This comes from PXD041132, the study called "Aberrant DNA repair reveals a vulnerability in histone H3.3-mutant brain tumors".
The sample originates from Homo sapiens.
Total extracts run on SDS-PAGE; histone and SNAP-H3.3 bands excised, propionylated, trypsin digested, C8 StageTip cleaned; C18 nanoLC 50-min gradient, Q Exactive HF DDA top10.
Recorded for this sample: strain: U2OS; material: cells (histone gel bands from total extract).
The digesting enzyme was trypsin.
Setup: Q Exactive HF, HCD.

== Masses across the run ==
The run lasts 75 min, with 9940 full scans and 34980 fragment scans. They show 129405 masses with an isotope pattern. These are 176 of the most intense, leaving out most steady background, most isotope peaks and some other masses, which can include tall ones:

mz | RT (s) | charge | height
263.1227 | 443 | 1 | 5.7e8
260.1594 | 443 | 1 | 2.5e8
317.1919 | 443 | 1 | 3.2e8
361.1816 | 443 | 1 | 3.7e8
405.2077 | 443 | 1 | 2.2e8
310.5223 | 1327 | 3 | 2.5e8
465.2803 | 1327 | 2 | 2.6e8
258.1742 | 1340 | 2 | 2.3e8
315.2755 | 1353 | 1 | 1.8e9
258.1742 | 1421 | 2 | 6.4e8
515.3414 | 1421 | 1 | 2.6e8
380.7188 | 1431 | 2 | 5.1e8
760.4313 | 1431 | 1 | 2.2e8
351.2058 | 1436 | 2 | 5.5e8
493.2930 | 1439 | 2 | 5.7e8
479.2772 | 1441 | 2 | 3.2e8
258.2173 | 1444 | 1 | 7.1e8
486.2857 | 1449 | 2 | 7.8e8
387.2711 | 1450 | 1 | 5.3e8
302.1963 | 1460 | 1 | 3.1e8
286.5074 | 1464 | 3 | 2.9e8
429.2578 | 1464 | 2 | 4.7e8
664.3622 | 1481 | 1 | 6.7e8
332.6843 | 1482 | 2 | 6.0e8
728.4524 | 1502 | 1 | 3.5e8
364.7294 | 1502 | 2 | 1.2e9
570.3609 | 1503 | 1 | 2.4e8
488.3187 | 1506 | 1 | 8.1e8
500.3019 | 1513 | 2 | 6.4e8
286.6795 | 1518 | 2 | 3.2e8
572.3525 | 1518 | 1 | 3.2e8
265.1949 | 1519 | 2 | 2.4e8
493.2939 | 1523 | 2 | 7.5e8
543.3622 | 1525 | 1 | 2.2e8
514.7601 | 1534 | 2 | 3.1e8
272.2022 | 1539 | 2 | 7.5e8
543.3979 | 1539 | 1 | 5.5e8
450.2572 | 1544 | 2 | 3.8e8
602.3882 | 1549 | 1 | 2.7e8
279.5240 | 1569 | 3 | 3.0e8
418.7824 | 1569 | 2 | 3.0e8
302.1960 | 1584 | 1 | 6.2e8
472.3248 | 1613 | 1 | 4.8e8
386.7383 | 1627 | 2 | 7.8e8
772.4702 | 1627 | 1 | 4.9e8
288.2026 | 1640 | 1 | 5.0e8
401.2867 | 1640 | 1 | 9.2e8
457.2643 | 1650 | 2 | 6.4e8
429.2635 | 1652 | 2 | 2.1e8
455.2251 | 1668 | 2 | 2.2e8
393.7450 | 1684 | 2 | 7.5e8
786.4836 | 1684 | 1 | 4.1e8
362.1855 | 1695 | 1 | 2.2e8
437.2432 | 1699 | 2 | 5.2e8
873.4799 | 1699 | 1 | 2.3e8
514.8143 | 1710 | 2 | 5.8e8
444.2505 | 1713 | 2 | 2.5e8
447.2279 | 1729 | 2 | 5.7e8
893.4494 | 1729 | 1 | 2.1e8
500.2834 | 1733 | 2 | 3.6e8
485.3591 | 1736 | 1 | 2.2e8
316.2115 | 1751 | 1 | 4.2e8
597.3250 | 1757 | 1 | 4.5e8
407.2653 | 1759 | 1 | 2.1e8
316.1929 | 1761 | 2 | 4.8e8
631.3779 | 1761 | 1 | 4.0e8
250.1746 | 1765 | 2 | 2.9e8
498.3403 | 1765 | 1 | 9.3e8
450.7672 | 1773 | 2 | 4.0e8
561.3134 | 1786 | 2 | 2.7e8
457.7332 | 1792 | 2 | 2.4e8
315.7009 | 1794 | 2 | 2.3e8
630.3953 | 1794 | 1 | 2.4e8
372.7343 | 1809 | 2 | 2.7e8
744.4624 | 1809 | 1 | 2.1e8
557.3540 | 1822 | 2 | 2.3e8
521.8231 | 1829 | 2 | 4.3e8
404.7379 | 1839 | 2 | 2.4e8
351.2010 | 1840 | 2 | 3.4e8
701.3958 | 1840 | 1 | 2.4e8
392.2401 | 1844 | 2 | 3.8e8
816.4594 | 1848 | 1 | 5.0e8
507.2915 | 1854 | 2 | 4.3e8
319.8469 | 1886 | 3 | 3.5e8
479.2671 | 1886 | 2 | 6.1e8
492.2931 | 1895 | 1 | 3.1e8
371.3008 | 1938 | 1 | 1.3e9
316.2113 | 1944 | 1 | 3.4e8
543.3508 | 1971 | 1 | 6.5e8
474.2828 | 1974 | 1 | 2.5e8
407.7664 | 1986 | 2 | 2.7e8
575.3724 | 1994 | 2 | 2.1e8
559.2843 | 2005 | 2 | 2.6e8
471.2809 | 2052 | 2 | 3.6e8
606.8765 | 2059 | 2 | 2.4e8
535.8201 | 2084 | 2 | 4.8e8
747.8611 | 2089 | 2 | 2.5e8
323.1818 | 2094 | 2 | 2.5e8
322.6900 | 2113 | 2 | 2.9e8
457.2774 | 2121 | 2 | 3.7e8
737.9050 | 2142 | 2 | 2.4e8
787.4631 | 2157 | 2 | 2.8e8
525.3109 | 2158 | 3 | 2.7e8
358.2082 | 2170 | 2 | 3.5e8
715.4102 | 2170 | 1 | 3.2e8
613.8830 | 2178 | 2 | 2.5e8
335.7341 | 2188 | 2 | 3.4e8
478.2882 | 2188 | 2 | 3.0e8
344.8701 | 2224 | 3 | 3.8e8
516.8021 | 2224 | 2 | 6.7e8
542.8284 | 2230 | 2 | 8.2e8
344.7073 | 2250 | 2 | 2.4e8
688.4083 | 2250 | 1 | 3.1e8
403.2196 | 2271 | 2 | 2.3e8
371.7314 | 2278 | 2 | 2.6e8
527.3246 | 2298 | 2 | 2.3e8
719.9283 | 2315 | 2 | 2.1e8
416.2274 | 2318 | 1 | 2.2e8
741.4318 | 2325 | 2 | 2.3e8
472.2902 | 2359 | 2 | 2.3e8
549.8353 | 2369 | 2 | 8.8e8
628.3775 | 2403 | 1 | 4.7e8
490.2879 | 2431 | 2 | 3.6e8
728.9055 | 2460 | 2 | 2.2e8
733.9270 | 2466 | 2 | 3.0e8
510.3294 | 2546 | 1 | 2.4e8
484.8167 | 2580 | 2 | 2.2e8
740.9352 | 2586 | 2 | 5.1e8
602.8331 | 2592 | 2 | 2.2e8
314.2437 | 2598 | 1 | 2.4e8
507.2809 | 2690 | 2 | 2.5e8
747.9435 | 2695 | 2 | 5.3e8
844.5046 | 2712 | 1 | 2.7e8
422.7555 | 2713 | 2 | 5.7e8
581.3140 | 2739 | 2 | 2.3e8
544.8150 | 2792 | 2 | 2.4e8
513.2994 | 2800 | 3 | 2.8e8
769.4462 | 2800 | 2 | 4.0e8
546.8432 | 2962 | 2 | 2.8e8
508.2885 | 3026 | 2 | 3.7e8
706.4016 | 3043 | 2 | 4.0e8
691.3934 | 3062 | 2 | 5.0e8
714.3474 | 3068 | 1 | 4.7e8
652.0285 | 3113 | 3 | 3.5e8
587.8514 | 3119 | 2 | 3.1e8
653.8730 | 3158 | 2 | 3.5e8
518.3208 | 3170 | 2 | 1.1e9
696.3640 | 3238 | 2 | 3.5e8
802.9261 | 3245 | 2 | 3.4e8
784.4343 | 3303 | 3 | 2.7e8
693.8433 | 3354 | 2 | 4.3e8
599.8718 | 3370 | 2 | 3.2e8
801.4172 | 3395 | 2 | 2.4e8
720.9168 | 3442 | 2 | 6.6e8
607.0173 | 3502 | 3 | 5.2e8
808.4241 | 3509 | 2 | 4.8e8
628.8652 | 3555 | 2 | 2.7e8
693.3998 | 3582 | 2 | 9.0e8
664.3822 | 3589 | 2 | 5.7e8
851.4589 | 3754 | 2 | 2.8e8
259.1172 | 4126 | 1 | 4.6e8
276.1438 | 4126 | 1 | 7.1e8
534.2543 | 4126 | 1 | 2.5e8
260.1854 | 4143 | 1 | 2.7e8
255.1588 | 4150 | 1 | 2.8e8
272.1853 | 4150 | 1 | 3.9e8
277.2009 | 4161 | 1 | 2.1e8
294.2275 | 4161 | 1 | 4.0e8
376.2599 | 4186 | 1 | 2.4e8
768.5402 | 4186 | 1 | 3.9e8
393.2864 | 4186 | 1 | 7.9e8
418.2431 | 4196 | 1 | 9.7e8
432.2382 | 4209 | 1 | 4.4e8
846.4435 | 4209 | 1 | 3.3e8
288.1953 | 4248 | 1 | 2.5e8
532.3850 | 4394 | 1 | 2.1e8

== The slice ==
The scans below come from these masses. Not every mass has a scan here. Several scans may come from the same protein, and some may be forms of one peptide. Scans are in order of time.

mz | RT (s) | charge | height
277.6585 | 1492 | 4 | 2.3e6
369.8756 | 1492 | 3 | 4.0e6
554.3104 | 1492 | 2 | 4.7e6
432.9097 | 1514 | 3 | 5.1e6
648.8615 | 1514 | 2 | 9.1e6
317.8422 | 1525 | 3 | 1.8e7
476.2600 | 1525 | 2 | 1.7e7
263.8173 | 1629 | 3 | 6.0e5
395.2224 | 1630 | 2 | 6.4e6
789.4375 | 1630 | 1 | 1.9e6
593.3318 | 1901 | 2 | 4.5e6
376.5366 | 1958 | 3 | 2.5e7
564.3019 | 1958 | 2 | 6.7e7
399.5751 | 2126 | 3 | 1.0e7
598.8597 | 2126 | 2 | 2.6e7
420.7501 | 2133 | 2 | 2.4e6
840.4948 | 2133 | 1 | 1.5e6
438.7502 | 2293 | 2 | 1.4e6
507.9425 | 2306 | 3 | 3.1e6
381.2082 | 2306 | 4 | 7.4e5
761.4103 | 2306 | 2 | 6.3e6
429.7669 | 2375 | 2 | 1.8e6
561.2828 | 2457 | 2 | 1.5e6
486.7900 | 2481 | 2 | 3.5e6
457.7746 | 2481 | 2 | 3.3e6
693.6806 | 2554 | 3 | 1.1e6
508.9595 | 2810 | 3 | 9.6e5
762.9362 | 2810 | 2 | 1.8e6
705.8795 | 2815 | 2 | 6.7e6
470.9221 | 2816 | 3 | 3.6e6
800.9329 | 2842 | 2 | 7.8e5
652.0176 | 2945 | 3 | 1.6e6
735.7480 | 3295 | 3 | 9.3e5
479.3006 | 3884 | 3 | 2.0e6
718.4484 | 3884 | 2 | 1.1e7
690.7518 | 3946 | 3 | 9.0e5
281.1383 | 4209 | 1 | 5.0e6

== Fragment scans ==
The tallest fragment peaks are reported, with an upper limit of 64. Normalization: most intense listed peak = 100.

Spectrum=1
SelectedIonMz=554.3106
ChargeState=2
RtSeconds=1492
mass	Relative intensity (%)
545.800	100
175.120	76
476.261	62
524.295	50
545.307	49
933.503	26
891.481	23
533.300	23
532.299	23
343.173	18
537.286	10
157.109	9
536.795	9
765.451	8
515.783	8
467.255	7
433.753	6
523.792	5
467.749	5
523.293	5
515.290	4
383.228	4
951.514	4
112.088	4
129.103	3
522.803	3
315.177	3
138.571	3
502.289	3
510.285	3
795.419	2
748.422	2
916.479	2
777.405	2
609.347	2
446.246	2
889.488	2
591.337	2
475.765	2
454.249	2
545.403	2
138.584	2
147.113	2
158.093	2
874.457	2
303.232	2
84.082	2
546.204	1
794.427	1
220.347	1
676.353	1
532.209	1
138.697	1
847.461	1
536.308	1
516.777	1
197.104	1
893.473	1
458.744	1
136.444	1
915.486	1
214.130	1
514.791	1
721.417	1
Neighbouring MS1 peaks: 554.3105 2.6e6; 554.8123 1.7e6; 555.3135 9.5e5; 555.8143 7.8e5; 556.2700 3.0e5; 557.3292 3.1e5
Peak annotations:
- 175.120: y1+ +R
- 765.451: y6+
- 383.228: y6++
- 951.514: y8+ +GE
- 476.261: y8++
- 214.130: b2+ +RG
- 343.173: b3+ +E
- 676.353: b6+ +PHV
- 777.405: b7+ +T
- 933.503: b8+ +R
- 467.255: b8++
- 157.109: y1-H2O+
- 158.093: y1-NH3+
- 748.422: y6-NH3+
- 467.749: y8-NH3++
- 197.104: b2-NH3+
- 915.486: b8-H2O+
- 916.479: b8-NH3+
- 458.744: b8-NH3++
- 315.177: a3+
- 545.307: p-H2O++
- 545.800: p-NH3++
- 591.337: int PHVTR
- 112.088: immonium R-NH3
Ranking:
- RGEPHVTRR (0.95)
Protein: Serine/threonine-protein phosphatase 2A catalytic subunit alpha isoform (PPP2CA, P67775) (or a close relative)

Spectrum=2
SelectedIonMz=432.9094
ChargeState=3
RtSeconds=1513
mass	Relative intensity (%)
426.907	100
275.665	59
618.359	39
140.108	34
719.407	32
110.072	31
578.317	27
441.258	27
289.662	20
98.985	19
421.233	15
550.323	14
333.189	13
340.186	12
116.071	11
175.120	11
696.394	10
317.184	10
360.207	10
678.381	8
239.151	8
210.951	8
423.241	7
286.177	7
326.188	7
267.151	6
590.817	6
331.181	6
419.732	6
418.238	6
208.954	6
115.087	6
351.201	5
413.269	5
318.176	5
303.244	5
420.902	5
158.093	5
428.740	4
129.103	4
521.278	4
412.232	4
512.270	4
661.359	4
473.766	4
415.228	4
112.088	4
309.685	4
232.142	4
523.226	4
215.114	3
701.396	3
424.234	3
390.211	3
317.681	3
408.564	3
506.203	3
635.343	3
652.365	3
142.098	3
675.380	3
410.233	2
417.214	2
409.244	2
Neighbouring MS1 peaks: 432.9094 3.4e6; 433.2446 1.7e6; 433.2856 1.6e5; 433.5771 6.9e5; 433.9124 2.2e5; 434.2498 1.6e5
Peak annotations:
- 175.120: y1+ +R
- 232.142: y2+ +G
- 333.189: y3+ +T
- 618.359: y5+ +K(+56.03)T
- 309.685: y5++
- 719.407: y6+ +T
- 360.207: y6++
- 428.740: y7++ +H
- 521.278: y9++ +GQ
- 441.258: b4+
- 578.317: b5+ +H
- 289.662: b5++
- 340.186: b6++ +T
- 158.093: y1-NH3+
- 215.114: y2-NH3+
- 417.214: y4-NH3+
- 701.396: y6-H2O+
- 351.201: y6-H2O++
- 419.732: y7-H2O++
- 512.270: y9-H2O++
- 590.817: y10-NH3++
- 239.151: b2-NH3+
- 424.234: b4-NH3+
- 661.359: b6-H2O+
- 331.181: b6-H2O++
- 473.766: b8-H2O++
- 550.323: a5+
- 426.907: p-H2O+++
- 286.177: int TK(+56.03)
- 110.072: immonium H
- 112.088: immonium R-NH3
Ranking:
- VRGQHTK(+56.03)TTGR (0.90)
Protein: Small ribosomal subunit protein uS13 (RPS18, P62269)

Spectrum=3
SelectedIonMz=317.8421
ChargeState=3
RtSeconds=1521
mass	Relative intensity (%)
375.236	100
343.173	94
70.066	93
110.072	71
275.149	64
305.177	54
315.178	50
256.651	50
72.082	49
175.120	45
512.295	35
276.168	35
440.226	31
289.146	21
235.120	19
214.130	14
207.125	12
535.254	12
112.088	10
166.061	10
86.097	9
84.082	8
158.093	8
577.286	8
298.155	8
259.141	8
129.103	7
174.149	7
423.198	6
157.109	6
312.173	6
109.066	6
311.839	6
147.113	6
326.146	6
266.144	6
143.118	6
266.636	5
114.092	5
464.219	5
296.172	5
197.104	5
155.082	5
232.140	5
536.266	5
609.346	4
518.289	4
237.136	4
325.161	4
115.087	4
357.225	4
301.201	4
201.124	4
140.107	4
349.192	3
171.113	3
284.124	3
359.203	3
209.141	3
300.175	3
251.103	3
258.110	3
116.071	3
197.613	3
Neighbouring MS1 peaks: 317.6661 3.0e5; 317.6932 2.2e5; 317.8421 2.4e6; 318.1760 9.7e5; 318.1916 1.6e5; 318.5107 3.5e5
Relative to scan 1, this peptide measures about 156.10 Da lighter. The peaks in common include that scan's b2+, b3+ and y1+. Moved by the same mass, divided by the ion's charge: scan 1's y6+ to 609.346 (y5+ here), y6++ to 305.177 (y5++ here).
Peak annotations:
- 175.120: y1+ +R
- 276.168: y2+ +T
- 375.236: y3+ +V
- 512.295: y4+ +H
- 256.651: y4++
- 609.346: y5+ +P
- 305.177: y5++
- 214.130: b2+ +RG
- 343.173: b3+ +E
- 440.226: b4+ +P
- 577.286: b5+ +H
- 289.146: b5++
- 157.109: y1-H2O+
- 158.093: y1-NH3+
- 259.141: y2-NH3+
- 357.225: y3-H2O+
- 296.172: y5-H2O++
- 197.104: b2-NH3+
- 325.161: b3-H2O+
- 326.146: b3-NH3+
- 423.198: b4-NH3+
- 315.178: a3+
- 311.839: p-H2O+++
- 201.124: int VT
- 207.125: int PH-CO
- 209.141: int HV-CO
- 235.120: int PH
- 237.136: int HV
- 284.124: int GEP
- 70.066: immonium P
- 72.082: immonium V
- 110.072: immonium H
- 112.088: immonium R-NH3
- 312.173: p-H2O+++ iso1
Ranking:
- RGEPHVTR (0.99)
Protein: Serine/threonine-protein phosphatase 2A catalytic subunit alpha isoform (PPP2CA, P67775) (or a close relative)

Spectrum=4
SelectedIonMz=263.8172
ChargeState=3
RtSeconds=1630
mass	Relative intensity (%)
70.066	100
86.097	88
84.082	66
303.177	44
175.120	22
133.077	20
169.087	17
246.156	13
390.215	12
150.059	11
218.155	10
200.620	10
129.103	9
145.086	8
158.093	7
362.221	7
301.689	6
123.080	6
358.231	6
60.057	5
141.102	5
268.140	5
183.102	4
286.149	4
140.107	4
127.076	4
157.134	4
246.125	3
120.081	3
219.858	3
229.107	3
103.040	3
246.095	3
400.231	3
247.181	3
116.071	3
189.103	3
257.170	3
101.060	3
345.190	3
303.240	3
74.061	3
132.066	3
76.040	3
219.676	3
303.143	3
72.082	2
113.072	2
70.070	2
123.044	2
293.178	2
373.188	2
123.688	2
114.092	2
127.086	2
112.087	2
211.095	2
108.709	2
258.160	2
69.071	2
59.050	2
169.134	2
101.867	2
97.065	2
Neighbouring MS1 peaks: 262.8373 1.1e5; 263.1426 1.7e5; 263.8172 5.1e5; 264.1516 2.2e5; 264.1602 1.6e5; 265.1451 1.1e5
Peak annotations:
- 175.120: y1+ +R
- 246.156: y2+ +A
- 303.177: y3+ +G
- 400.231: y4+ +P
- 200.620: y4++
- 390.215: b4+
- 158.093: y1-NH3+
- 286.149: y3-NH3+
- 258.160: b2-H2O+
- 373.188: b4-NH3+
- 362.221: a4+
- 70.066: immonium P
- 84.082: immonium K-NH3
- 112.087: immonium R-NH3
- 120.081: immonium F
Ranking:
- KFGGPGAR (0.90)
Protein: Small ribosomal subunit protein uS9 (RPS16, P62249)

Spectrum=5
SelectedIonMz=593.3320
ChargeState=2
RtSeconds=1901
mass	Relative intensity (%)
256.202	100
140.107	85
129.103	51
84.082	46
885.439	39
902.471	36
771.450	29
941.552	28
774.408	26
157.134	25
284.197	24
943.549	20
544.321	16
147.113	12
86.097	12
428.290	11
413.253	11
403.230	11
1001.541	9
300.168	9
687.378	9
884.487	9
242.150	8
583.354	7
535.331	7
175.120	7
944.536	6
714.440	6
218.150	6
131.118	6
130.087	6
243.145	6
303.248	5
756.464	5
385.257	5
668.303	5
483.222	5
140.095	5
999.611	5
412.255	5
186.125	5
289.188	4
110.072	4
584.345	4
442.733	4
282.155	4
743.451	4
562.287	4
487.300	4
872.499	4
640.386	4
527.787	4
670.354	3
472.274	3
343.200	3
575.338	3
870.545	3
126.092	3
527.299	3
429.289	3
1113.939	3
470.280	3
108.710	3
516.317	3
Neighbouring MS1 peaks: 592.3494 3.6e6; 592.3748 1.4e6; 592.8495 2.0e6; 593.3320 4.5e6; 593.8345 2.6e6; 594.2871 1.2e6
Peak annotations:
- 147.113: y1+ +K
- 218.150: y2+ +A
- 289.188: y3+ +A
- 403.230: y4+ +N
- 516.317: y5+ +I
- 687.378: y7+ +GN
- 774.408: y8+ +S
- 902.471: y9+ +Q
- 1001.541: y10+ +V
- 284.197: b2+ +K(+56.03)V
- 412.255: b3+ +Q
- 670.354: b6+ +SGN
- 129.103: y1-H2O+
- 130.087: y1-NH3+
- 885.439: y9-NH3+
- 442.733: y9-H2O++
- 157.134: a1+
- 256.202: a2+
- 84.082: immonium K-NH3
- 86.097: immonium L/I
Ranking:
- K(+56.03)VQSGNINAAK (0.90)
Protein: T-complex protein 1 subunit gamma (CCT3, P49368)

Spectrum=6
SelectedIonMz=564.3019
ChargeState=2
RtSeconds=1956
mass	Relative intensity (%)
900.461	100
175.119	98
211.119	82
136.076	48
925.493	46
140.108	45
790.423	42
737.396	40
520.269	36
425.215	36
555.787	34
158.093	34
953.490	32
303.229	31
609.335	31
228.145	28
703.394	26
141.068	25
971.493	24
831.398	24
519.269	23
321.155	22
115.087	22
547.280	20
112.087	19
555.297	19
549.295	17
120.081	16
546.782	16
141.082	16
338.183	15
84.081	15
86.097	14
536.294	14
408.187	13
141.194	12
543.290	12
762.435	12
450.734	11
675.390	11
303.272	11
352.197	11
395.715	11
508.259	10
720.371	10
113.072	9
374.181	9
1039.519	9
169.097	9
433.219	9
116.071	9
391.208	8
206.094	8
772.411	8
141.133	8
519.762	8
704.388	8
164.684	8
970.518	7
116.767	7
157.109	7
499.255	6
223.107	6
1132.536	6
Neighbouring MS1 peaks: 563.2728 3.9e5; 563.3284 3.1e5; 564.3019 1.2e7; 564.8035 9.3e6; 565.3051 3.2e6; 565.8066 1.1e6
Peak annotations:
- 175.119: y1+ +R
- 338.183: y2+ +Y
- 425.215: y3+ +S
- 609.335: y4+ +K(+56.03)
- 737.396: y5+ +Q
- 900.461: y6+ +Y
- 450.734: y6++
- 228.145: b2+ +AR
- 391.208: b3+ +Y
- 519.269: b4+ +Q
- 703.394: b5+ +K(+56.03)
- 352.197: b5++
- 790.423: b6+ +S
- 395.715: b6++
- 953.490: b7+ +Y
- 157.109: y1-H2O+
- 158.093: y1-NH3+
- 321.155: y2-NH3+
- 408.187: y3-NH3+
- 720.371: y5-NH3+
- 520.269: y7-NH3++
- 211.119: b2-NH3+
- 374.181: b3-NH3+
- 772.411: b6-H2O+
- 925.493: a7+
- 555.297: p-H2O++
- 555.787: p-NH3++
- 112.087: immonium R-NH3
- 136.076: immonium Y
Ranking:
- ARYQK(+56.03)SYR (0.90)
Protein: Small ribosomal subunit protein uS9 (RPS16, P62249)

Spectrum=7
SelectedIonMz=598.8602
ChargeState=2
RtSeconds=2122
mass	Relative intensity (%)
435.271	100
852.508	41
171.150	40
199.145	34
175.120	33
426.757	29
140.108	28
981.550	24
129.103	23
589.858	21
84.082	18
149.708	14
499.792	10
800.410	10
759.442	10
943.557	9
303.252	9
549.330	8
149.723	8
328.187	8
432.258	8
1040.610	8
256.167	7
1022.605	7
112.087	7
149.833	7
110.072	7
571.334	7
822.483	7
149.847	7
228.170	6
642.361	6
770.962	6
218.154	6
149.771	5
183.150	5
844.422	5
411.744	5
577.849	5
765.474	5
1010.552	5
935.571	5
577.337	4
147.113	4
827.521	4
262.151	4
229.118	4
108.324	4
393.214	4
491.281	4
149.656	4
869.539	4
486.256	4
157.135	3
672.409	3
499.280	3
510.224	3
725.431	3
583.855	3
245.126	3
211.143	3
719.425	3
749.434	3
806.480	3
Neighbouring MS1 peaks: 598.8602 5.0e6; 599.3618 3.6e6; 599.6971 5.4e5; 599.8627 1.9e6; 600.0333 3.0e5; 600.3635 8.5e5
Peak annotations:
- 175.120: y1+ +R
- 262.151: y2+ +S
- 432.258: y4+ +AV
- 869.539: y7+ +PK(+56.03)R
- 435.271: y7++
- 499.792: y8++ +E
- 549.330: y9++ +V
- 199.145: b2+ +VV
- 328.187: b3+ +E
- 935.571: b8+
- 1022.605: b9+ +S
- 245.126: y2-NH3+
- 571.334: y5-NH3+
- 852.508: y7-NH3+
- 426.757: y7-NH3++
- 981.550: y8-NH3+
- 491.281: y8-NH3++
- 171.150: a2+
- 589.858: p-H2O++
- 229.118: int VE
- 112.087: immonium R-NH3
Ranking:
- VVEPK(+56.03)RAVSR (0.90)
Protein: Heterogeneous nuclear ribonucleoprotein A1 (HNRNPA1, P09651) (or a close relative)

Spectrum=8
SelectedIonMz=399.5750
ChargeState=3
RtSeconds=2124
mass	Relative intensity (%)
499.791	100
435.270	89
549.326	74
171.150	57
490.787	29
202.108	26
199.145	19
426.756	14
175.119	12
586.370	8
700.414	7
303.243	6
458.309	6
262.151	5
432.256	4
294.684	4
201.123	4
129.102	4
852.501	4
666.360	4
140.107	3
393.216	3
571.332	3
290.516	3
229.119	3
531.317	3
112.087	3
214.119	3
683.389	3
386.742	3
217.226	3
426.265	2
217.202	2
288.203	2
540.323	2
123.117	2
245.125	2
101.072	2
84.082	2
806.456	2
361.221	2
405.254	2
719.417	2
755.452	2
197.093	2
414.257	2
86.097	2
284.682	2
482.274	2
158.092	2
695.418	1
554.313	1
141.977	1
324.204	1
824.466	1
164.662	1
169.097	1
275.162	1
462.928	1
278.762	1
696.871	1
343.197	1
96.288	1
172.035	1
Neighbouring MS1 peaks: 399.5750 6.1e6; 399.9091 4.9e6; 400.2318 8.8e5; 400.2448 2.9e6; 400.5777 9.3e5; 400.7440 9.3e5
The same neutral mass as scan 7, at another charge and at about the same time. The peaks in common include scan 7's b2+, y1+, y2+, y4+, y7++, y8++ and y9++.
Peak annotations:
- 175.119: y1+ +R
- 262.151: y2+ +S
- 361.221: y3+ +V
- 432.256: y4+ +A
- 294.684: y5++ +R
- 386.742: y6++ +K(+56.03)
- 435.270: y7++ +P
- 290.516: y7+++
- 499.791: y8++ +E
- 549.326: y9++ +V
- 199.145: b2+ +VV
- 158.092: y1-NH3+
- 245.125: y2-NH3+
- 571.332: y5-NH3+
- 755.452: y6-NH3+
- 852.501: y7-NH3+
- 426.265: y7-H2O++
- 426.756: y7-NH3++
- 490.787: y8-H2O++
- 540.323: y9-H2O++
- 171.150: a2+
- 201.123: int VE-CO
- 229.119: int VE
- 695.418: int PK(+56.03)RAVS
- 112.087: immonium R-NH3
Ranking:
- VVEPK(+56.03)RAVSR (0.90)
Protein: Heterogeneous nuclear ribonucleoprotein A1 (HNRNPA1, P09651) (or a close relative)

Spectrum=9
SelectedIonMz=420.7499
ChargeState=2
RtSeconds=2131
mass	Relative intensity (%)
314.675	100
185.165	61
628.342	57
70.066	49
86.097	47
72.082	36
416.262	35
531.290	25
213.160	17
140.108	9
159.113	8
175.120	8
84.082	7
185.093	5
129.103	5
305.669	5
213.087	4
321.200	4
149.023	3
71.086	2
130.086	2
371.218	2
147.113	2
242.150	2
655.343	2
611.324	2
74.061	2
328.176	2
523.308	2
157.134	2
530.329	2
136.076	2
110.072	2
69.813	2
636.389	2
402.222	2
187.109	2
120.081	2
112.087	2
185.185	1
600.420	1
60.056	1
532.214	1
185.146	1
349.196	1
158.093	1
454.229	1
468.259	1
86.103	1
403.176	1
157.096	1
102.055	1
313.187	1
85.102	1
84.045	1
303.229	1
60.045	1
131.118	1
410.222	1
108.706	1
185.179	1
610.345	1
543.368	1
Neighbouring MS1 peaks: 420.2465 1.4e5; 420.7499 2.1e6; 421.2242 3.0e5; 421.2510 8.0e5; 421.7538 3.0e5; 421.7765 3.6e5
Peak annotations:
- 175.120: y1+ +R
- 416.262: y3+ +GK(+56.03)
- 531.290: y4+ +D
- 628.342: y5+ +P
- 314.675: y5++
- 371.218: y6++ +L
- 213.160: b2+ +VL
- 158.093: y1-NH3+
- 305.669: y5-H2O++
- 185.165: a2+
- 185.093: int PD-CO
- 213.087: int PD
- 242.150: int GK(+56.03)
- 454.229: int PDGK(+56.03)
- 70.066: immonium P
- 72.082: immonium V
- 86.097: immonium L/I
- 112.087: immonium R-NH3
Ranking:
- VLPDGK(+56.03)R (0.90)
Protein: Angio-associated migratory cell protein (AAMP, Q13685)

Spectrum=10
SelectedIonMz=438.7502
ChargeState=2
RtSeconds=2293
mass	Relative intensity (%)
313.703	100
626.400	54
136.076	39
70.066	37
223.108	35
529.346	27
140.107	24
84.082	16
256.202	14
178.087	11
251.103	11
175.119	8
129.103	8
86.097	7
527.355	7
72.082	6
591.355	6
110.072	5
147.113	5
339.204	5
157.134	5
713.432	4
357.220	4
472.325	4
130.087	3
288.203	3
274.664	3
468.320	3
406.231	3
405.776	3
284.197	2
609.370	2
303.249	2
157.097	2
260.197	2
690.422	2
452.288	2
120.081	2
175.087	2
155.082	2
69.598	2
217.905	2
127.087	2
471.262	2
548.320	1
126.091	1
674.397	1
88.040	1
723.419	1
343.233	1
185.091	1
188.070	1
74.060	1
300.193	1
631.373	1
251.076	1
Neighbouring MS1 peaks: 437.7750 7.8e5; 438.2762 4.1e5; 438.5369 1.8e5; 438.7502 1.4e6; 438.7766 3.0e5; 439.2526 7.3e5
Peak annotations:
- 175.119: y1+ +R
- 288.203: y2+ +L
- 472.325: y3+ +K(+56.03)
- 529.346: y4+ +G
- 626.400: y5+ +P
- 313.703: y5++
- 713.432: y6+ +S
- 357.220: y6++
- 251.103: b2+ +YS
- 609.370: y5-NH3+
- 223.108: a2+
- 127.087: int PG-CO
- 155.082: int PG
- 157.097: int SP-CO
- 185.091: int SP
- 339.204: int PGK(+56.03)
- 452.288: int PGK(+56.03)L
- 70.066: immonium P
- 86.097: immonium L/I
- 136.076: immonium Y
Ranking:
- YSPGK(+56.03)LR (0.90)
Protein: Matrix-remodeling-associated protein 7 (MXRA7, P84157)

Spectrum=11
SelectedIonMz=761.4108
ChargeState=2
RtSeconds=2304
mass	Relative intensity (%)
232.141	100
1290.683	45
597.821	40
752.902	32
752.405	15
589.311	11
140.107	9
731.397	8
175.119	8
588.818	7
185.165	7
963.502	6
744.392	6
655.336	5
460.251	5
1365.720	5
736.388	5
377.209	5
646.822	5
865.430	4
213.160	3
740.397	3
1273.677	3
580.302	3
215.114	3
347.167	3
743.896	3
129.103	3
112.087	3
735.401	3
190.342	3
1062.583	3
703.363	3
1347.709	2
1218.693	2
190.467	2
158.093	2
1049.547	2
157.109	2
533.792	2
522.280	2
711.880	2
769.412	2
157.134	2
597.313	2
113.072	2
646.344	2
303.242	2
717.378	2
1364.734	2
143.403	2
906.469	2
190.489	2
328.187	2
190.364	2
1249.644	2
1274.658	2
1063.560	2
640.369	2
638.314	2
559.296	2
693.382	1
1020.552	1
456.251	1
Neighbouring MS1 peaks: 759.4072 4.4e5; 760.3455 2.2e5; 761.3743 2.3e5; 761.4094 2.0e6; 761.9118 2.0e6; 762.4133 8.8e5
Peak annotations:
- 175.119: y1+ +R
- 232.141: y2+ +G
- 347.167: y3+ +D
- 460.251: y4+ +L
- 377.209: y6++ +HR
- 533.792: y8++ +K(+56.03)E
- 597.821: y9++ +Q
- 655.336: y10++ +D
- 711.880: y11++ +L
- 213.160: b2+ +VL
- 328.187: b3+ +D
- 456.251: b4+ +Q
- 640.369: b5+ +K(+56.03)
- 769.412: b6+ +E
- 906.469: b7+ +H
- 1290.683: b10+ +RLD
- 1347.709: b11+ +G
- 157.109: y1-H2O+
- 158.093: y1-NH3+
- 215.114: y2-NH3+
- 735.401: y6-H2O+
- 736.388: y6-NH3+
- 865.430: y7-NH3+
- 1049.547: y8-NH3+
- 588.818: y9-H2O++
- 589.311: y9-NH3++
- 646.822: y10-NH3++
- 703.363: y11-NH3++
- 185.165: a2+
- 752.405: p-H2O++
- 752.902: p-NH3++
- 522.280: int HRLD
- 112.087: immonium R-NH3
Ranking:
- VLDQK(+56.03)EHRLDGR (0.90)
Protein: Isoform 3 of Heterogeneous nuclear ribonucleoprotein A/B (HNRNPAB, Q99729-3) (or a close relative)

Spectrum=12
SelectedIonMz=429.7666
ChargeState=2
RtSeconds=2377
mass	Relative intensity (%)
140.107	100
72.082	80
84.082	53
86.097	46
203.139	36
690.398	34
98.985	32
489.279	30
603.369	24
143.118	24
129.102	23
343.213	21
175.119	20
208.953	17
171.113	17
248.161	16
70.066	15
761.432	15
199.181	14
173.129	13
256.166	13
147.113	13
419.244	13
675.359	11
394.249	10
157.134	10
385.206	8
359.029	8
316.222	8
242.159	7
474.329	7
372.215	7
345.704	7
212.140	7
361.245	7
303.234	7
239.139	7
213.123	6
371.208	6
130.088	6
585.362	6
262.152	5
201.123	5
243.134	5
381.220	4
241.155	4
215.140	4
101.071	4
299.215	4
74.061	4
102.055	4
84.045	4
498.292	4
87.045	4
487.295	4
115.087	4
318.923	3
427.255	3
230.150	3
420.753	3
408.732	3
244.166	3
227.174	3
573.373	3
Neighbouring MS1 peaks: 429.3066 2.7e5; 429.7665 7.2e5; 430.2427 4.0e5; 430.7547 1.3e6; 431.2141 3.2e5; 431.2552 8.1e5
Peak annotations:
- 147.113: y1+ +K
- 248.161: y2+ +T
- 361.245: y3+ +L
- 474.329: y4+ +I
- 603.369: y5+ +E
- 394.249: y6++ +K(+56.03)
- 256.166: b2+ +AK(+56.03)
- 385.206: b3+ +E
- 498.292: b4+ +I
- 129.102: y1-H2O+
- 130.088: y1-NH3+
- 230.150: y2-H2O+
- 585.362: y5-H2O+
- 239.139: b2-NH3+
- 74.061: immonium T
- 84.045: immonium E-H2O
- 84.082: immonium K-NH3
- 86.097: immonium L/I
- 102.055: immonium E
Ranking:
- AK(+56.03)EILTK (0.90)
Protein: Serine/threonine-protein phosphatase 2A catalytic subunit alpha isoform (PPP2CA, P67775) (or a close relative)

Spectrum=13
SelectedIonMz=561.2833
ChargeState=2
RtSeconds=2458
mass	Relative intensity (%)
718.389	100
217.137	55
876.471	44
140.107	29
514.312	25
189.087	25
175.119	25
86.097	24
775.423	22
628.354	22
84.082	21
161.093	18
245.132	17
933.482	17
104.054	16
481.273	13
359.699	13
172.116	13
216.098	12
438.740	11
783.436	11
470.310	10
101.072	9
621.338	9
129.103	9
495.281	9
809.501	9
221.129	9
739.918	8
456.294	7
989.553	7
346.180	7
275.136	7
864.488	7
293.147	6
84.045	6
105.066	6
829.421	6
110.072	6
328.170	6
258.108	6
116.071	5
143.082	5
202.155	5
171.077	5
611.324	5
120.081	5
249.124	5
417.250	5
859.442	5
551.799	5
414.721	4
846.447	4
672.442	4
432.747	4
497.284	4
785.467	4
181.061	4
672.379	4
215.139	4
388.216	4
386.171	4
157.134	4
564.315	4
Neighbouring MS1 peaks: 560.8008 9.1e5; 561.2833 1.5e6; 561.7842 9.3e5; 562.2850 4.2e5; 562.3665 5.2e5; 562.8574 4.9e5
Peak annotations:
- 175.119: y1+ +R
- 417.250: y3+ +LE
- 564.315: y4+ +F
- 621.338: y5+ +G
- 718.389: y6+ +P
- 359.699: y6++
- 846.447: y7+ +Q
- 933.482: y8+ +S
- 189.087: b2+ +TS
- 829.421: y7-NH3+
- 414.721: y7-H2O++
- 171.077: b2-H2O+
- 258.108: b3-H2O+
- 386.171: b4-H2O+
- 161.093: a2+
- 84.045: immonium E-H2O
- 86.097: immonium L/I
- 101.072: immonium Q
- 120.081: immonium F
Ranking:
- TSSQPGFLER (0.99)
Protein: Transmembrane protein 43 (TMEM43, Q9BTV4)

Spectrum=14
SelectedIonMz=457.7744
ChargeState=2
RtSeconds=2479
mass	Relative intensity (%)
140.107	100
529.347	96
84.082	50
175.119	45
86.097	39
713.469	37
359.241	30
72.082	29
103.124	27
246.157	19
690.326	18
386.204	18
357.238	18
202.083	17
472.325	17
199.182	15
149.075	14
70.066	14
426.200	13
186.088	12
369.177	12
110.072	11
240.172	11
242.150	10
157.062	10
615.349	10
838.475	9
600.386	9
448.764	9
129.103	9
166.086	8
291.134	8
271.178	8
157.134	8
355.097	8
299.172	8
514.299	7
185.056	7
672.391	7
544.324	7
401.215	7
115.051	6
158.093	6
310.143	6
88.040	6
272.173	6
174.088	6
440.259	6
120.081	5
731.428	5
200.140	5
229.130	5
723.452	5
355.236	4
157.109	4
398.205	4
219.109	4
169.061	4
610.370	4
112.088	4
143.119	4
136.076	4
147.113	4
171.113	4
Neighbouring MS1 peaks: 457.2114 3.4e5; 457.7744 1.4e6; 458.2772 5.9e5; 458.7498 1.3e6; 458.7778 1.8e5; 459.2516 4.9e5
Peak annotations: none made
Ranking: unassigned

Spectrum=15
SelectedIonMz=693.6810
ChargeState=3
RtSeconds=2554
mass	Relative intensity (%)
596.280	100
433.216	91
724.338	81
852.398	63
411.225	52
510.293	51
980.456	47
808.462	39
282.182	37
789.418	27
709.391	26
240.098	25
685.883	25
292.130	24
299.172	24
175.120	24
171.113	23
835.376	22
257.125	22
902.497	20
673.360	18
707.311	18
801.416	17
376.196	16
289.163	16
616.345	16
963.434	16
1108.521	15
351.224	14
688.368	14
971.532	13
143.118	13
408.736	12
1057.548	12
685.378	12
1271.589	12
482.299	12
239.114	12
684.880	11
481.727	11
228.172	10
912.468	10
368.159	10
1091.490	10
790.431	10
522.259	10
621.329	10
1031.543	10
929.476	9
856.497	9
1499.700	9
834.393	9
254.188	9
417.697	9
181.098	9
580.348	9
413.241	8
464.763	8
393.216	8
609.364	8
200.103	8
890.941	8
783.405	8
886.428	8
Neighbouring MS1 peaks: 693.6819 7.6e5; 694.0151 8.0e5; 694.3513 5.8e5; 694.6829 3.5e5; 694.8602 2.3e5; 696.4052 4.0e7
Peak annotations:
- 175.120: y1+ +R
- 289.163: y3+ +GG
- 376.196: y4+ +S
- 433.216: y5+ +G
- 596.280: y6+ +Y
- 724.338: y7+ +Q
- 852.398: y8+ +Q
- 980.456: y9+ +Q
- 1108.521: y10+ +Q
- 1271.589: y11+ +Y
- 1499.700: y13+ +EV
- 890.941: y15++ +PK(+56.03)
- 171.113: b2+ +VA
- 299.172: b3+ +Q
- 580.348: b5+ +PK(+56.03)
- 709.391: b6+ +E
- 808.462: b7+ +V
- 971.532: b8+ +Y
- 707.311: y7-NH3+
- 834.393: y8-H2O+
- 835.376: y8-NH3+
- 417.697: y8-H2O++
- 963.434: y9-NH3+
- 481.727: y9-H2O++
- 1091.490: y10-NH3+
- 143.118: a2+
- 200.103: int AQ
- 254.188: int PK(+56.03)-CO
- 257.125: int QQ
- 282.182: int PK(+56.03)
- 292.130: int YQ
- 393.216: int PK(+56.03)E-H2O
- 411.225: int PK(+56.03)E
- 413.241: int K(+56.03)EV
- 510.293: int PK(+56.03)EV
- 673.360: int PK(+56.03)EVY
- 801.416: int PK(+56.03)EVYQ
Ranking:
- VAQPK(+56.03)EVYQQQQYGSGGR (0.90)
Protein: Isoform 3 of Heterogeneous nuclear ribonucleoprotein A/B (HNRNPAB, Q99729-3) (or a close relative)

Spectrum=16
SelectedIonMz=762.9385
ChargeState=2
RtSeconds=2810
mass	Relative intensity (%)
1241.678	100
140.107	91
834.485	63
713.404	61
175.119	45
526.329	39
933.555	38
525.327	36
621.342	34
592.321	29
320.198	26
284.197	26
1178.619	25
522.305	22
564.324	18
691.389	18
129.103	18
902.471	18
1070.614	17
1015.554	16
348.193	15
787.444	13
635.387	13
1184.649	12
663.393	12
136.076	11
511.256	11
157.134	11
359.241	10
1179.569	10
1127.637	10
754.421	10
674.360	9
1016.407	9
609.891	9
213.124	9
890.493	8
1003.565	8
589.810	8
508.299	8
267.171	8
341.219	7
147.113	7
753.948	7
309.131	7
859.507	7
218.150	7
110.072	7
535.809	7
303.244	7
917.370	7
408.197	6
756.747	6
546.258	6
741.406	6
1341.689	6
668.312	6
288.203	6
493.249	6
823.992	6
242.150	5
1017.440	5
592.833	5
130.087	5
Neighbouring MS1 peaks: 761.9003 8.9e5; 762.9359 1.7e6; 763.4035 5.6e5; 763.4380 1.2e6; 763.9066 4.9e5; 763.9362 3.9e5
Peak annotations:
- 175.119: y1+ +R
- 288.203: y2+ +I
- 359.241: y3+ +A
- 522.305: y4+ +Y
- 635.387: y5+ +I
- 834.485: y7+ +AQ
- 933.555: y8+ +V
- 1070.614: y9+ +H
- 535.809: y9++
- 1127.637: y10+ +G
- 564.324: y10++
- 1184.649: y11+ +G
- 592.833: y11++
- 1241.678: y12+ +G
- 621.342: y12++
- 713.404: y13++ +K(+56.03)
- 284.197: b2+ +VK(+56.03)
- 341.219: b3+ +G
- 592.321: b6+ +GGH
- 691.389: b7+ +V
- 890.493: b9+ +AQ
- 1003.565: b10+ +I
- 267.171: b2-NH3+
- 674.360: b7-NH3+
- 663.393: a7+
- 754.421: p-NH3++
- 242.150: int K(+56.03)G
- 309.131: int GGGH
- 348.193: int IYA
- 110.072: immonium H
- 136.076: immonium Y
Ranking:
- VK(+56.03)GGGHVAQIYAIR (0.90)
Protein: Small ribosomal subunit protein uS9 (RPS16, P62249)

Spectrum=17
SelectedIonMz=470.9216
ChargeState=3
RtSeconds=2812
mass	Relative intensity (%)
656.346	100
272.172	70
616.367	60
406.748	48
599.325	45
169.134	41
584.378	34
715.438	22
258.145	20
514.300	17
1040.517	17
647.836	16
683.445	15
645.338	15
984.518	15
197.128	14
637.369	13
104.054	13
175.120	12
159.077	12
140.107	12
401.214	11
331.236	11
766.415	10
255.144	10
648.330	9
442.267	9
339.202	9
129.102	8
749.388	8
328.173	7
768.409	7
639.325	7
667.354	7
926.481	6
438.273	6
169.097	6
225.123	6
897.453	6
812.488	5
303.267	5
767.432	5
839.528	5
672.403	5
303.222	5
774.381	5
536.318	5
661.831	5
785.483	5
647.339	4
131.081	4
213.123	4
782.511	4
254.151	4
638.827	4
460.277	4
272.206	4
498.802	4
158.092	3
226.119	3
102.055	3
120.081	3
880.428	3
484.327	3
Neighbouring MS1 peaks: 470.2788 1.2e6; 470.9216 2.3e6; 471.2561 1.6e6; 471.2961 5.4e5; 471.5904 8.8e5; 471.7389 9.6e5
Peak annotations:
- 175.120: y1+ +R
- 272.172: y2+ +P
- 401.214: y3+ +E
- 514.300: y4+ +I
- 645.338: y5+ +M
- 774.381: y6+ +E
- 984.518: y8+ +PL
- 599.325: y10++ +GR
- 656.346: y11++ +N
- 637.369: b6+
- 766.415: b7+ +E
- 897.453: b8+ +M
- 158.092: y1-NH3+
- 255.144: y2-NH3+
- 647.339: y11-H2O++
- 647.836: y11-NH3++
- 749.388: b7-NH3+
- 880.428: b8-NH3+
- 328.173: int NGR
- 102.055: immonium E
- 104.054: immonium M
Ranking:
- VNGRPLEMIEPR (0.99)
Protein: Small ribosomal subunit protein uS9 (RPS16, P62249)

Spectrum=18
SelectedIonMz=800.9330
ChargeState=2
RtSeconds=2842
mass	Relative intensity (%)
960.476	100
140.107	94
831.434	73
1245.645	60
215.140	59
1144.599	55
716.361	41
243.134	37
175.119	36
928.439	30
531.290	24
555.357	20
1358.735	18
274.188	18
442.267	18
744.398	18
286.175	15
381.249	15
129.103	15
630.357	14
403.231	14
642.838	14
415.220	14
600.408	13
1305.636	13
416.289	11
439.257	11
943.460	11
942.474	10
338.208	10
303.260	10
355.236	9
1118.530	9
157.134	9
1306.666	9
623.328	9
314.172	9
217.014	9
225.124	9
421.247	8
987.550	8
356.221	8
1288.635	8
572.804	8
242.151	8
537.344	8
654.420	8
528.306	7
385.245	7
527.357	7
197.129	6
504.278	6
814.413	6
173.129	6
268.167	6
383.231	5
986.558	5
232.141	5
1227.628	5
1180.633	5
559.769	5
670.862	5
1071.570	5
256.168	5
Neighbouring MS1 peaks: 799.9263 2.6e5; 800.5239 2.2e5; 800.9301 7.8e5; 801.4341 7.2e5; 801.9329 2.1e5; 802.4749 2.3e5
Peak annotations:
- 175.119: y1+ +R
- 274.188: y2+ +V
- 403.231: y3+ +E
- 531.290: y4+ +Q
- 630.357: y5+ +V
- 744.398: y6+ +N
- 831.434: y7+ +S
- 960.476: y8+ +E
- 1144.599: y9+ +K(+56.03)
- 572.804: y9++
- 1245.645: y10+ +T
- 623.328: y10++
- 1358.735: y11+ +L
- 243.134: b2+ +EI
- 356.221: b3+ +L
- 814.413: y7-NH3+
- 942.474: y8-H2O+
- 1227.628: y10-H2O+
- 670.862: y11-H2O++
- 225.124: b2-H2O+
- 338.208: b3-H2O+
- 439.257: b4-H2O+
- 1180.633: b10-H2O+
- 215.140: a2+
- 268.167: int TK(+56.03)-H2O
- 286.175: int TK(+56.03)
- 314.172: int K(+56.03)E
- 415.220: int TK(+56.03)E
- 528.306: int LTK(+56.03)E
Ranking:
- EILTK(+56.03)ESNVQEVR (0.90)
Protein: Serine/threonine-protein phosphatase 2A catalytic subunit alpha isoform (PPP2CA, P67775) (or a close relative)

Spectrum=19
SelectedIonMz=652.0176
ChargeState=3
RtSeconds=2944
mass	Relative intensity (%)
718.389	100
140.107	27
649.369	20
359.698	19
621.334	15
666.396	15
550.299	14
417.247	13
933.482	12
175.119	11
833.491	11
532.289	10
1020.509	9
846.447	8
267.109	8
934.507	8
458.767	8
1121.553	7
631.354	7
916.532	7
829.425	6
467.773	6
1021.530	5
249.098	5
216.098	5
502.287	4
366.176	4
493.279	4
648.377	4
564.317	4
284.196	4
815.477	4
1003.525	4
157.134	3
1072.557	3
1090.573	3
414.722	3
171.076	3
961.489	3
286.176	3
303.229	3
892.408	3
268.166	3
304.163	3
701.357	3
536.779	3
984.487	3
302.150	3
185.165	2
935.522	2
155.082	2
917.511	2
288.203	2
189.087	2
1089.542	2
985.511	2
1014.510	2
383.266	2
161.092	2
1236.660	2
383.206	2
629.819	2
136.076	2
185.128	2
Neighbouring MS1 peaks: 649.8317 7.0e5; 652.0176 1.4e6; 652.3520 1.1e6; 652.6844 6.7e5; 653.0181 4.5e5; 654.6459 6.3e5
Compared with scan 13, this peptide measures about 832.48 Da heavier. Recurring here: scan 13's y1+, y3+, y4+, y5+, y6+, y6++, y7+ and y8+.
Peak annotations:
- 175.119: y1+ +R
- 304.163: y2+ +E
- 417.247: y3+ +L
- 564.317: y4+ +F
- 621.334: y5+ +G
- 718.389: y6+ +P
- 359.698: y6++
- 846.447: y7+ +Q
- 933.482: y8+ +S
- 1020.509: y9+ +S
- 1121.553: y10+ +T
- 267.109: b2+ +EH
- 366.176: b3+ +V
- 550.299: b4+ +K(+56.03)
- 649.369: b5+ +V
- 833.491: b6+ +K(+56.03)
- 467.773: b7++ +T
- 1236.660: b10+ +SSQ
- 701.357: y6-NH3+
- 829.425: y7-NH3+
- 414.722: y7-H2O++
- 249.098: b2-H2O+
- 532.289: b4-H2O+
- 631.354: b5-H2O+
- 815.477: b6-H2O+
- 916.532: b7-H2O+
- 917.511: b7-NH3+
- 458.767: b7-H2O++
- 502.287: b8-H2O++
- 155.082: int PG
- 161.092: int TS-CO
- 171.076: int TS-H2O
- 189.087: int TS
- 216.098: int SQ
- 268.166: int K(+56.03)T-H2O
- 284.196: int VK(+56.03)
- 286.176: int K(+56.03)T
- 302.150: int PGF
- 383.266: int VK(+56.03)V
Ranking:
- EHVK(+56.03)VK(+56.03)TSSQPGFLER (0.90)
Protein: Transmembrane protein 43 (TMEM43, Q9BTV4)

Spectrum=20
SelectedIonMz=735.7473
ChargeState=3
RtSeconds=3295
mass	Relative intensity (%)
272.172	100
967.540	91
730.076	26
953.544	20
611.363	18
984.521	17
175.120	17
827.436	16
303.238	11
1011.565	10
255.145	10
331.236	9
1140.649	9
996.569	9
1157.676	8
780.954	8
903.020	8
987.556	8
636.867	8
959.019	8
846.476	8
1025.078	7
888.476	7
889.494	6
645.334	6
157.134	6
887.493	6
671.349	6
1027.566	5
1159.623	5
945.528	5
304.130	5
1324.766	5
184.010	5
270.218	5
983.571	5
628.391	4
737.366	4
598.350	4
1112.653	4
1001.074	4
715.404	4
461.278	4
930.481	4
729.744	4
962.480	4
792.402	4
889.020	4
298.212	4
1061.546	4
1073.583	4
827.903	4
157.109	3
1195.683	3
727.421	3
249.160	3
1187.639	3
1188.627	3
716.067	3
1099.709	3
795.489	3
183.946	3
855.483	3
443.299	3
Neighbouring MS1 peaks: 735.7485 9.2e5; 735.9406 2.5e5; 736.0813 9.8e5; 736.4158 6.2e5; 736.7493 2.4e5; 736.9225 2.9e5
Compared with scan 17, this peptide measures about 794.48 Da heavier. Recurring here: that scan's y1+, y2+, y5+ and y8+. Moved by the same mass, divided by the ion's charge: that scan's y10++ to 996.569 (y17++ here).
Peak annotations:
- 175.120: y1+ +R
- 272.172: y2+ +P
- 645.334: y5+ +MIE
- 984.521: y8+ +PLE
- 996.569: y17++
- 1025.078: y18++ +G
- 611.363: b6+
- 795.489: b7+ +K(+56.03)
- 780.954: b14++
- 846.476: b15++ +M
- 903.020: b16++ +I
- 967.540: b17++ +E
- 157.109: y1-H2O+
- 255.145: y2-NH3+
- 987.556: y17-H2O++
- 959.019: b17-NH3++
- 729.744: p-H2O+++
- 730.076: p-NH3+++
- 270.218: int IK(+56.03)-CO
- 298.212: int IK(+56.03)
Ranking:
- RGNGLIK(+56.03)VNGRPLEMIEPR (0.85)
Protein: Small ribosomal subunit protein uS9 (RPS16, P62249)

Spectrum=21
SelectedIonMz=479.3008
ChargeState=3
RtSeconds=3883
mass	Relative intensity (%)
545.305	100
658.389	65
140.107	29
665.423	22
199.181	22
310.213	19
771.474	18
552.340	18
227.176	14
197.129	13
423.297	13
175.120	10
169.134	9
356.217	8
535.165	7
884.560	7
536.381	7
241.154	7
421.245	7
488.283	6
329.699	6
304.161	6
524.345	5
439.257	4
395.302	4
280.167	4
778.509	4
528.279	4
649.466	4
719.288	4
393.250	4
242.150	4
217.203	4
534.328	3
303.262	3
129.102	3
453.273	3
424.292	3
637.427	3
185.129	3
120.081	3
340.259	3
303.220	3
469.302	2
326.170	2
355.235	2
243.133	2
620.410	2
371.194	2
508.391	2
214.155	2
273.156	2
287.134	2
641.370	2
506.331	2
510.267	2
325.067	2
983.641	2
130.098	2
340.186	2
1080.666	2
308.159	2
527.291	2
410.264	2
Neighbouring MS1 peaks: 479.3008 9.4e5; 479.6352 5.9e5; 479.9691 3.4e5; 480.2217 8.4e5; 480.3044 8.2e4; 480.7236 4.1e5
Peak annotations:
- 175.120: y1+ +R
- 304.161: y2+ +E
- 488.283: y3+ +K(+56.03)
- 545.305: y4+ +G
- 273.156: y4++
- 658.389: y5+ +L
- 329.699: y5++
- 771.474: y6+ +L
- 884.560: y7+ +L
- 227.176: b2+ +LL
- 356.217: b3+ +E
- 453.273: b4+ +P
- 552.340: b5+ +V
- 665.423: b6+ +L
- 778.509: b7+ +L
- 287.134: y2-NH3+
- 527.291: y4-H2O+
- 528.279: y4-NH3+
- 534.328: b5-H2O+
- 199.181: a2+
- 524.345: a5+
- 637.427: a6+
- 169.134: int PV-CO
- 197.129: int PV
- 214.155: int GK(+56.03)-CO
- 242.150: int GK(+56.03)
- 243.133: int LE
- 308.159: int EPV-H2O
- 310.213: int PVL
- 326.170: int EPV
- 340.186: int LEP
- 340.259: int LLL
- 355.235: int LGK(+56.03)
- 371.194: int GK(+56.03)E
- 423.297: int PVLL
- 439.257: int LEPV
- 536.381: int PVLLL
Ranking:
- LLEPVLLLGK(+56.03)ER (0.90)
Protein: Small ribosomal subunit protein uS9 (RPS16, P62249)

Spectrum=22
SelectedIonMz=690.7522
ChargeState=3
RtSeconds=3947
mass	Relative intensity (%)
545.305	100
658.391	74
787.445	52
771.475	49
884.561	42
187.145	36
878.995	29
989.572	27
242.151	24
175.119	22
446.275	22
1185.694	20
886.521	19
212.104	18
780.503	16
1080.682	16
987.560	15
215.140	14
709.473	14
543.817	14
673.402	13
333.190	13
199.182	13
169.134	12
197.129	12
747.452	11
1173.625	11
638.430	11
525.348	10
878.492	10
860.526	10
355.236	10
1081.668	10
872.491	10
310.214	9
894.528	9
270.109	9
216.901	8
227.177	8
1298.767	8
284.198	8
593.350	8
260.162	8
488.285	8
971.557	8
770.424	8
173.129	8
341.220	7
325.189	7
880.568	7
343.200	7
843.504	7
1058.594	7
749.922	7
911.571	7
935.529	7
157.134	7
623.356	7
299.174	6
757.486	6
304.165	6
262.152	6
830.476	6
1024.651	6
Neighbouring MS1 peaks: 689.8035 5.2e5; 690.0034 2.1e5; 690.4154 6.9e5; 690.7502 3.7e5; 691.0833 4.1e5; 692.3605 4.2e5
Peak annotations:
- 175.119: y1+ +R
- 304.165: y2+ +E
- 488.285: y3+ +K(+56.03)
- 545.305: y4+ +G
- 658.391: y5+ +L
- 771.475: y6+ +L
- 884.561: y7+ +L
- 1080.682: y9+ +PV
- 215.140: b2+ +TL
- 343.200: b3+ +Q
- 860.526: b7+
- 989.572: b8+ +E
- 543.817: b9++ +P
- 1185.694: b10+ +V
- 593.350: b10++
- 1298.767: b11+ +L
- 197.129: b2-H2O+
- 325.189: b3-H2O+
- 843.504: b7-NH3+
- 971.557: b8-H2O+
- 187.145: a2+
- 199.182: int LL-CO
- 227.177: int LL
- 242.151: int LQ
- 284.198: int LLG
- 310.214: int PVL
- 355.236: int LGK(+56.03)
Ranking:
- TLQYKLLEPVLLLGK(+56.03)ER isolated at M+1 (0.90)
Protein: Small ribosomal subunit protein uS9 (RPS16, P62249)

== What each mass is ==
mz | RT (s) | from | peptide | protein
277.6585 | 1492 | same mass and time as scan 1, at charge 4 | RGEPHVTRR | PPP2CA (or a close relative)
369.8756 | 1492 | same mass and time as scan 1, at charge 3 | RGEPHVTRR | PPP2CA (or a close relative)
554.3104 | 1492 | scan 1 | RGEPHVTRR | PPP2CA (or a close relative)
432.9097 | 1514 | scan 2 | VRGQHTK(+56.03)TTGR | RPS18
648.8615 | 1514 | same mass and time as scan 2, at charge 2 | VRGQHTK(+56.03)TTGR | RPS18
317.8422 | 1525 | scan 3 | RGEPHVTR | PPP2CA (or a close relative)
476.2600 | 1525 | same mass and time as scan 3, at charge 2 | RGEPHVTR | PPP2CA (or a close relative)
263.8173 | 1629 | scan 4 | KFGGPGAR | RPS16
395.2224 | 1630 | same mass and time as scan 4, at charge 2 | KFGGPGAR | RPS16
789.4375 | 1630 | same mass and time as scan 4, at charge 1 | KFGGPGAR | RPS16
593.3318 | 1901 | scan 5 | K(+56.03)VQSGNINAAK | CCT3
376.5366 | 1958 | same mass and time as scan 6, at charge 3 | ARYQK(+56.03)SYR | RPS16
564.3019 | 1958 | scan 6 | ARYQK(+56.03)SYR | RPS16
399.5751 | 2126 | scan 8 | VVEPK(+56.03)RAVSR | HNRNPA1 (or a close relative)
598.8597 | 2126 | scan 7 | VVEPK(+56.03)RAVSR | HNRNPA1 (or a close relative)
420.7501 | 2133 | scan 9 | VLPDGK(+56.03)R | AAMP
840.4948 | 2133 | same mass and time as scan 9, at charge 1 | VLPDGK(+56.03)R | AAMP
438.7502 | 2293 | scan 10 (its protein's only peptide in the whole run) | YSPGK(+56.03)LR | MXRA7 (rests on one peptide)
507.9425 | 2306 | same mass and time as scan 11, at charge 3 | VLDQK(+56.03)EHRLDGR | HNRNPAB (or a close relative)
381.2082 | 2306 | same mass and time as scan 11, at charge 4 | VLDQK(+56.03)EHRLDGR | HNRNPAB (or a close relative)
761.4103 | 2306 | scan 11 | VLDQK(+56.03)EHRLDGR | HNRNPAB (or a close relative)
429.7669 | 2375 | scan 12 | AK(+56.03)EILTK | PPP2CA (or a close relative)
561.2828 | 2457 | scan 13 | TSSQPGFLER | TMEM43
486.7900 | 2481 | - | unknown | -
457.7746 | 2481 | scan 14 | unknown | -
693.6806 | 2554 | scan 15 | VAQPK(+56.03)EVYQQQQYGSGGR | HNRNPAB (or a close relative)
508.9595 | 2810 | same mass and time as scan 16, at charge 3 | VK(+56.03)GGGHVAQIYAIR | RPS16
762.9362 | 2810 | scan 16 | VK(+56.03)GGGHVAQIYAIR | RPS16
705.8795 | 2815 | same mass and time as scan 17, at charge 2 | VNGRPLEMIEPR | RPS16
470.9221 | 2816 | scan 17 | VNGRPLEMIEPR | RPS16
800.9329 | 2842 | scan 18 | EILTK(+56.03)ESNVQEVR | PPP2CA (or a close relative)
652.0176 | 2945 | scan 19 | EHVK(+56.03)VK(+56.03)TSSQPGFLER | TMEM43
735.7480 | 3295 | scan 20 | RGNGLIK(+56.03)VNGRPLEMIEPR | RPS16
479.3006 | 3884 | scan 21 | LLEPVLLLGK(+56.03)ER | RPS16
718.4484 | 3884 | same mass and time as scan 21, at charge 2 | LLEPVLLLGK(+56.03)ER | RPS16
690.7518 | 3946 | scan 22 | TLQYKLLEPVLLLGK(+56.03)ER isolated at M+1 | RPS16
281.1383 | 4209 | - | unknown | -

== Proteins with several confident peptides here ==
- Scans 1, 3, 12 and 18: 4 peptides of Serine/threonine-protein phosphatase 2A catalytic subunit alpha isoform (PPP2CA, P67775). These scans cover residues 35-49 and 295-303 of its 309 residues. Each could also come from a close relative.
- Scans 4, 6, 16, 17, 20, 21 and 22: 7 peptides of Small ribosomal subunit protein uS9 (RPS16, P62249). These scans cover residues 27-62, 72-85 and 131-146 of its 146 residues.
- Scans 11 and 15: 2 peptides of Isoform 3 of Heterogeneous nuclear ribonucleoprotein A/B (HNRNPAB, Q99729-3). These scans cover residues 127-138 and 228-245 of its 285 residues. Each could also come from a close relative.
- Scans 13 and 19: 2 peptides of Transmembrane protein 43 (TMEM43, Q9BTV4). These scans cover residues 13-28 of its 400 residues.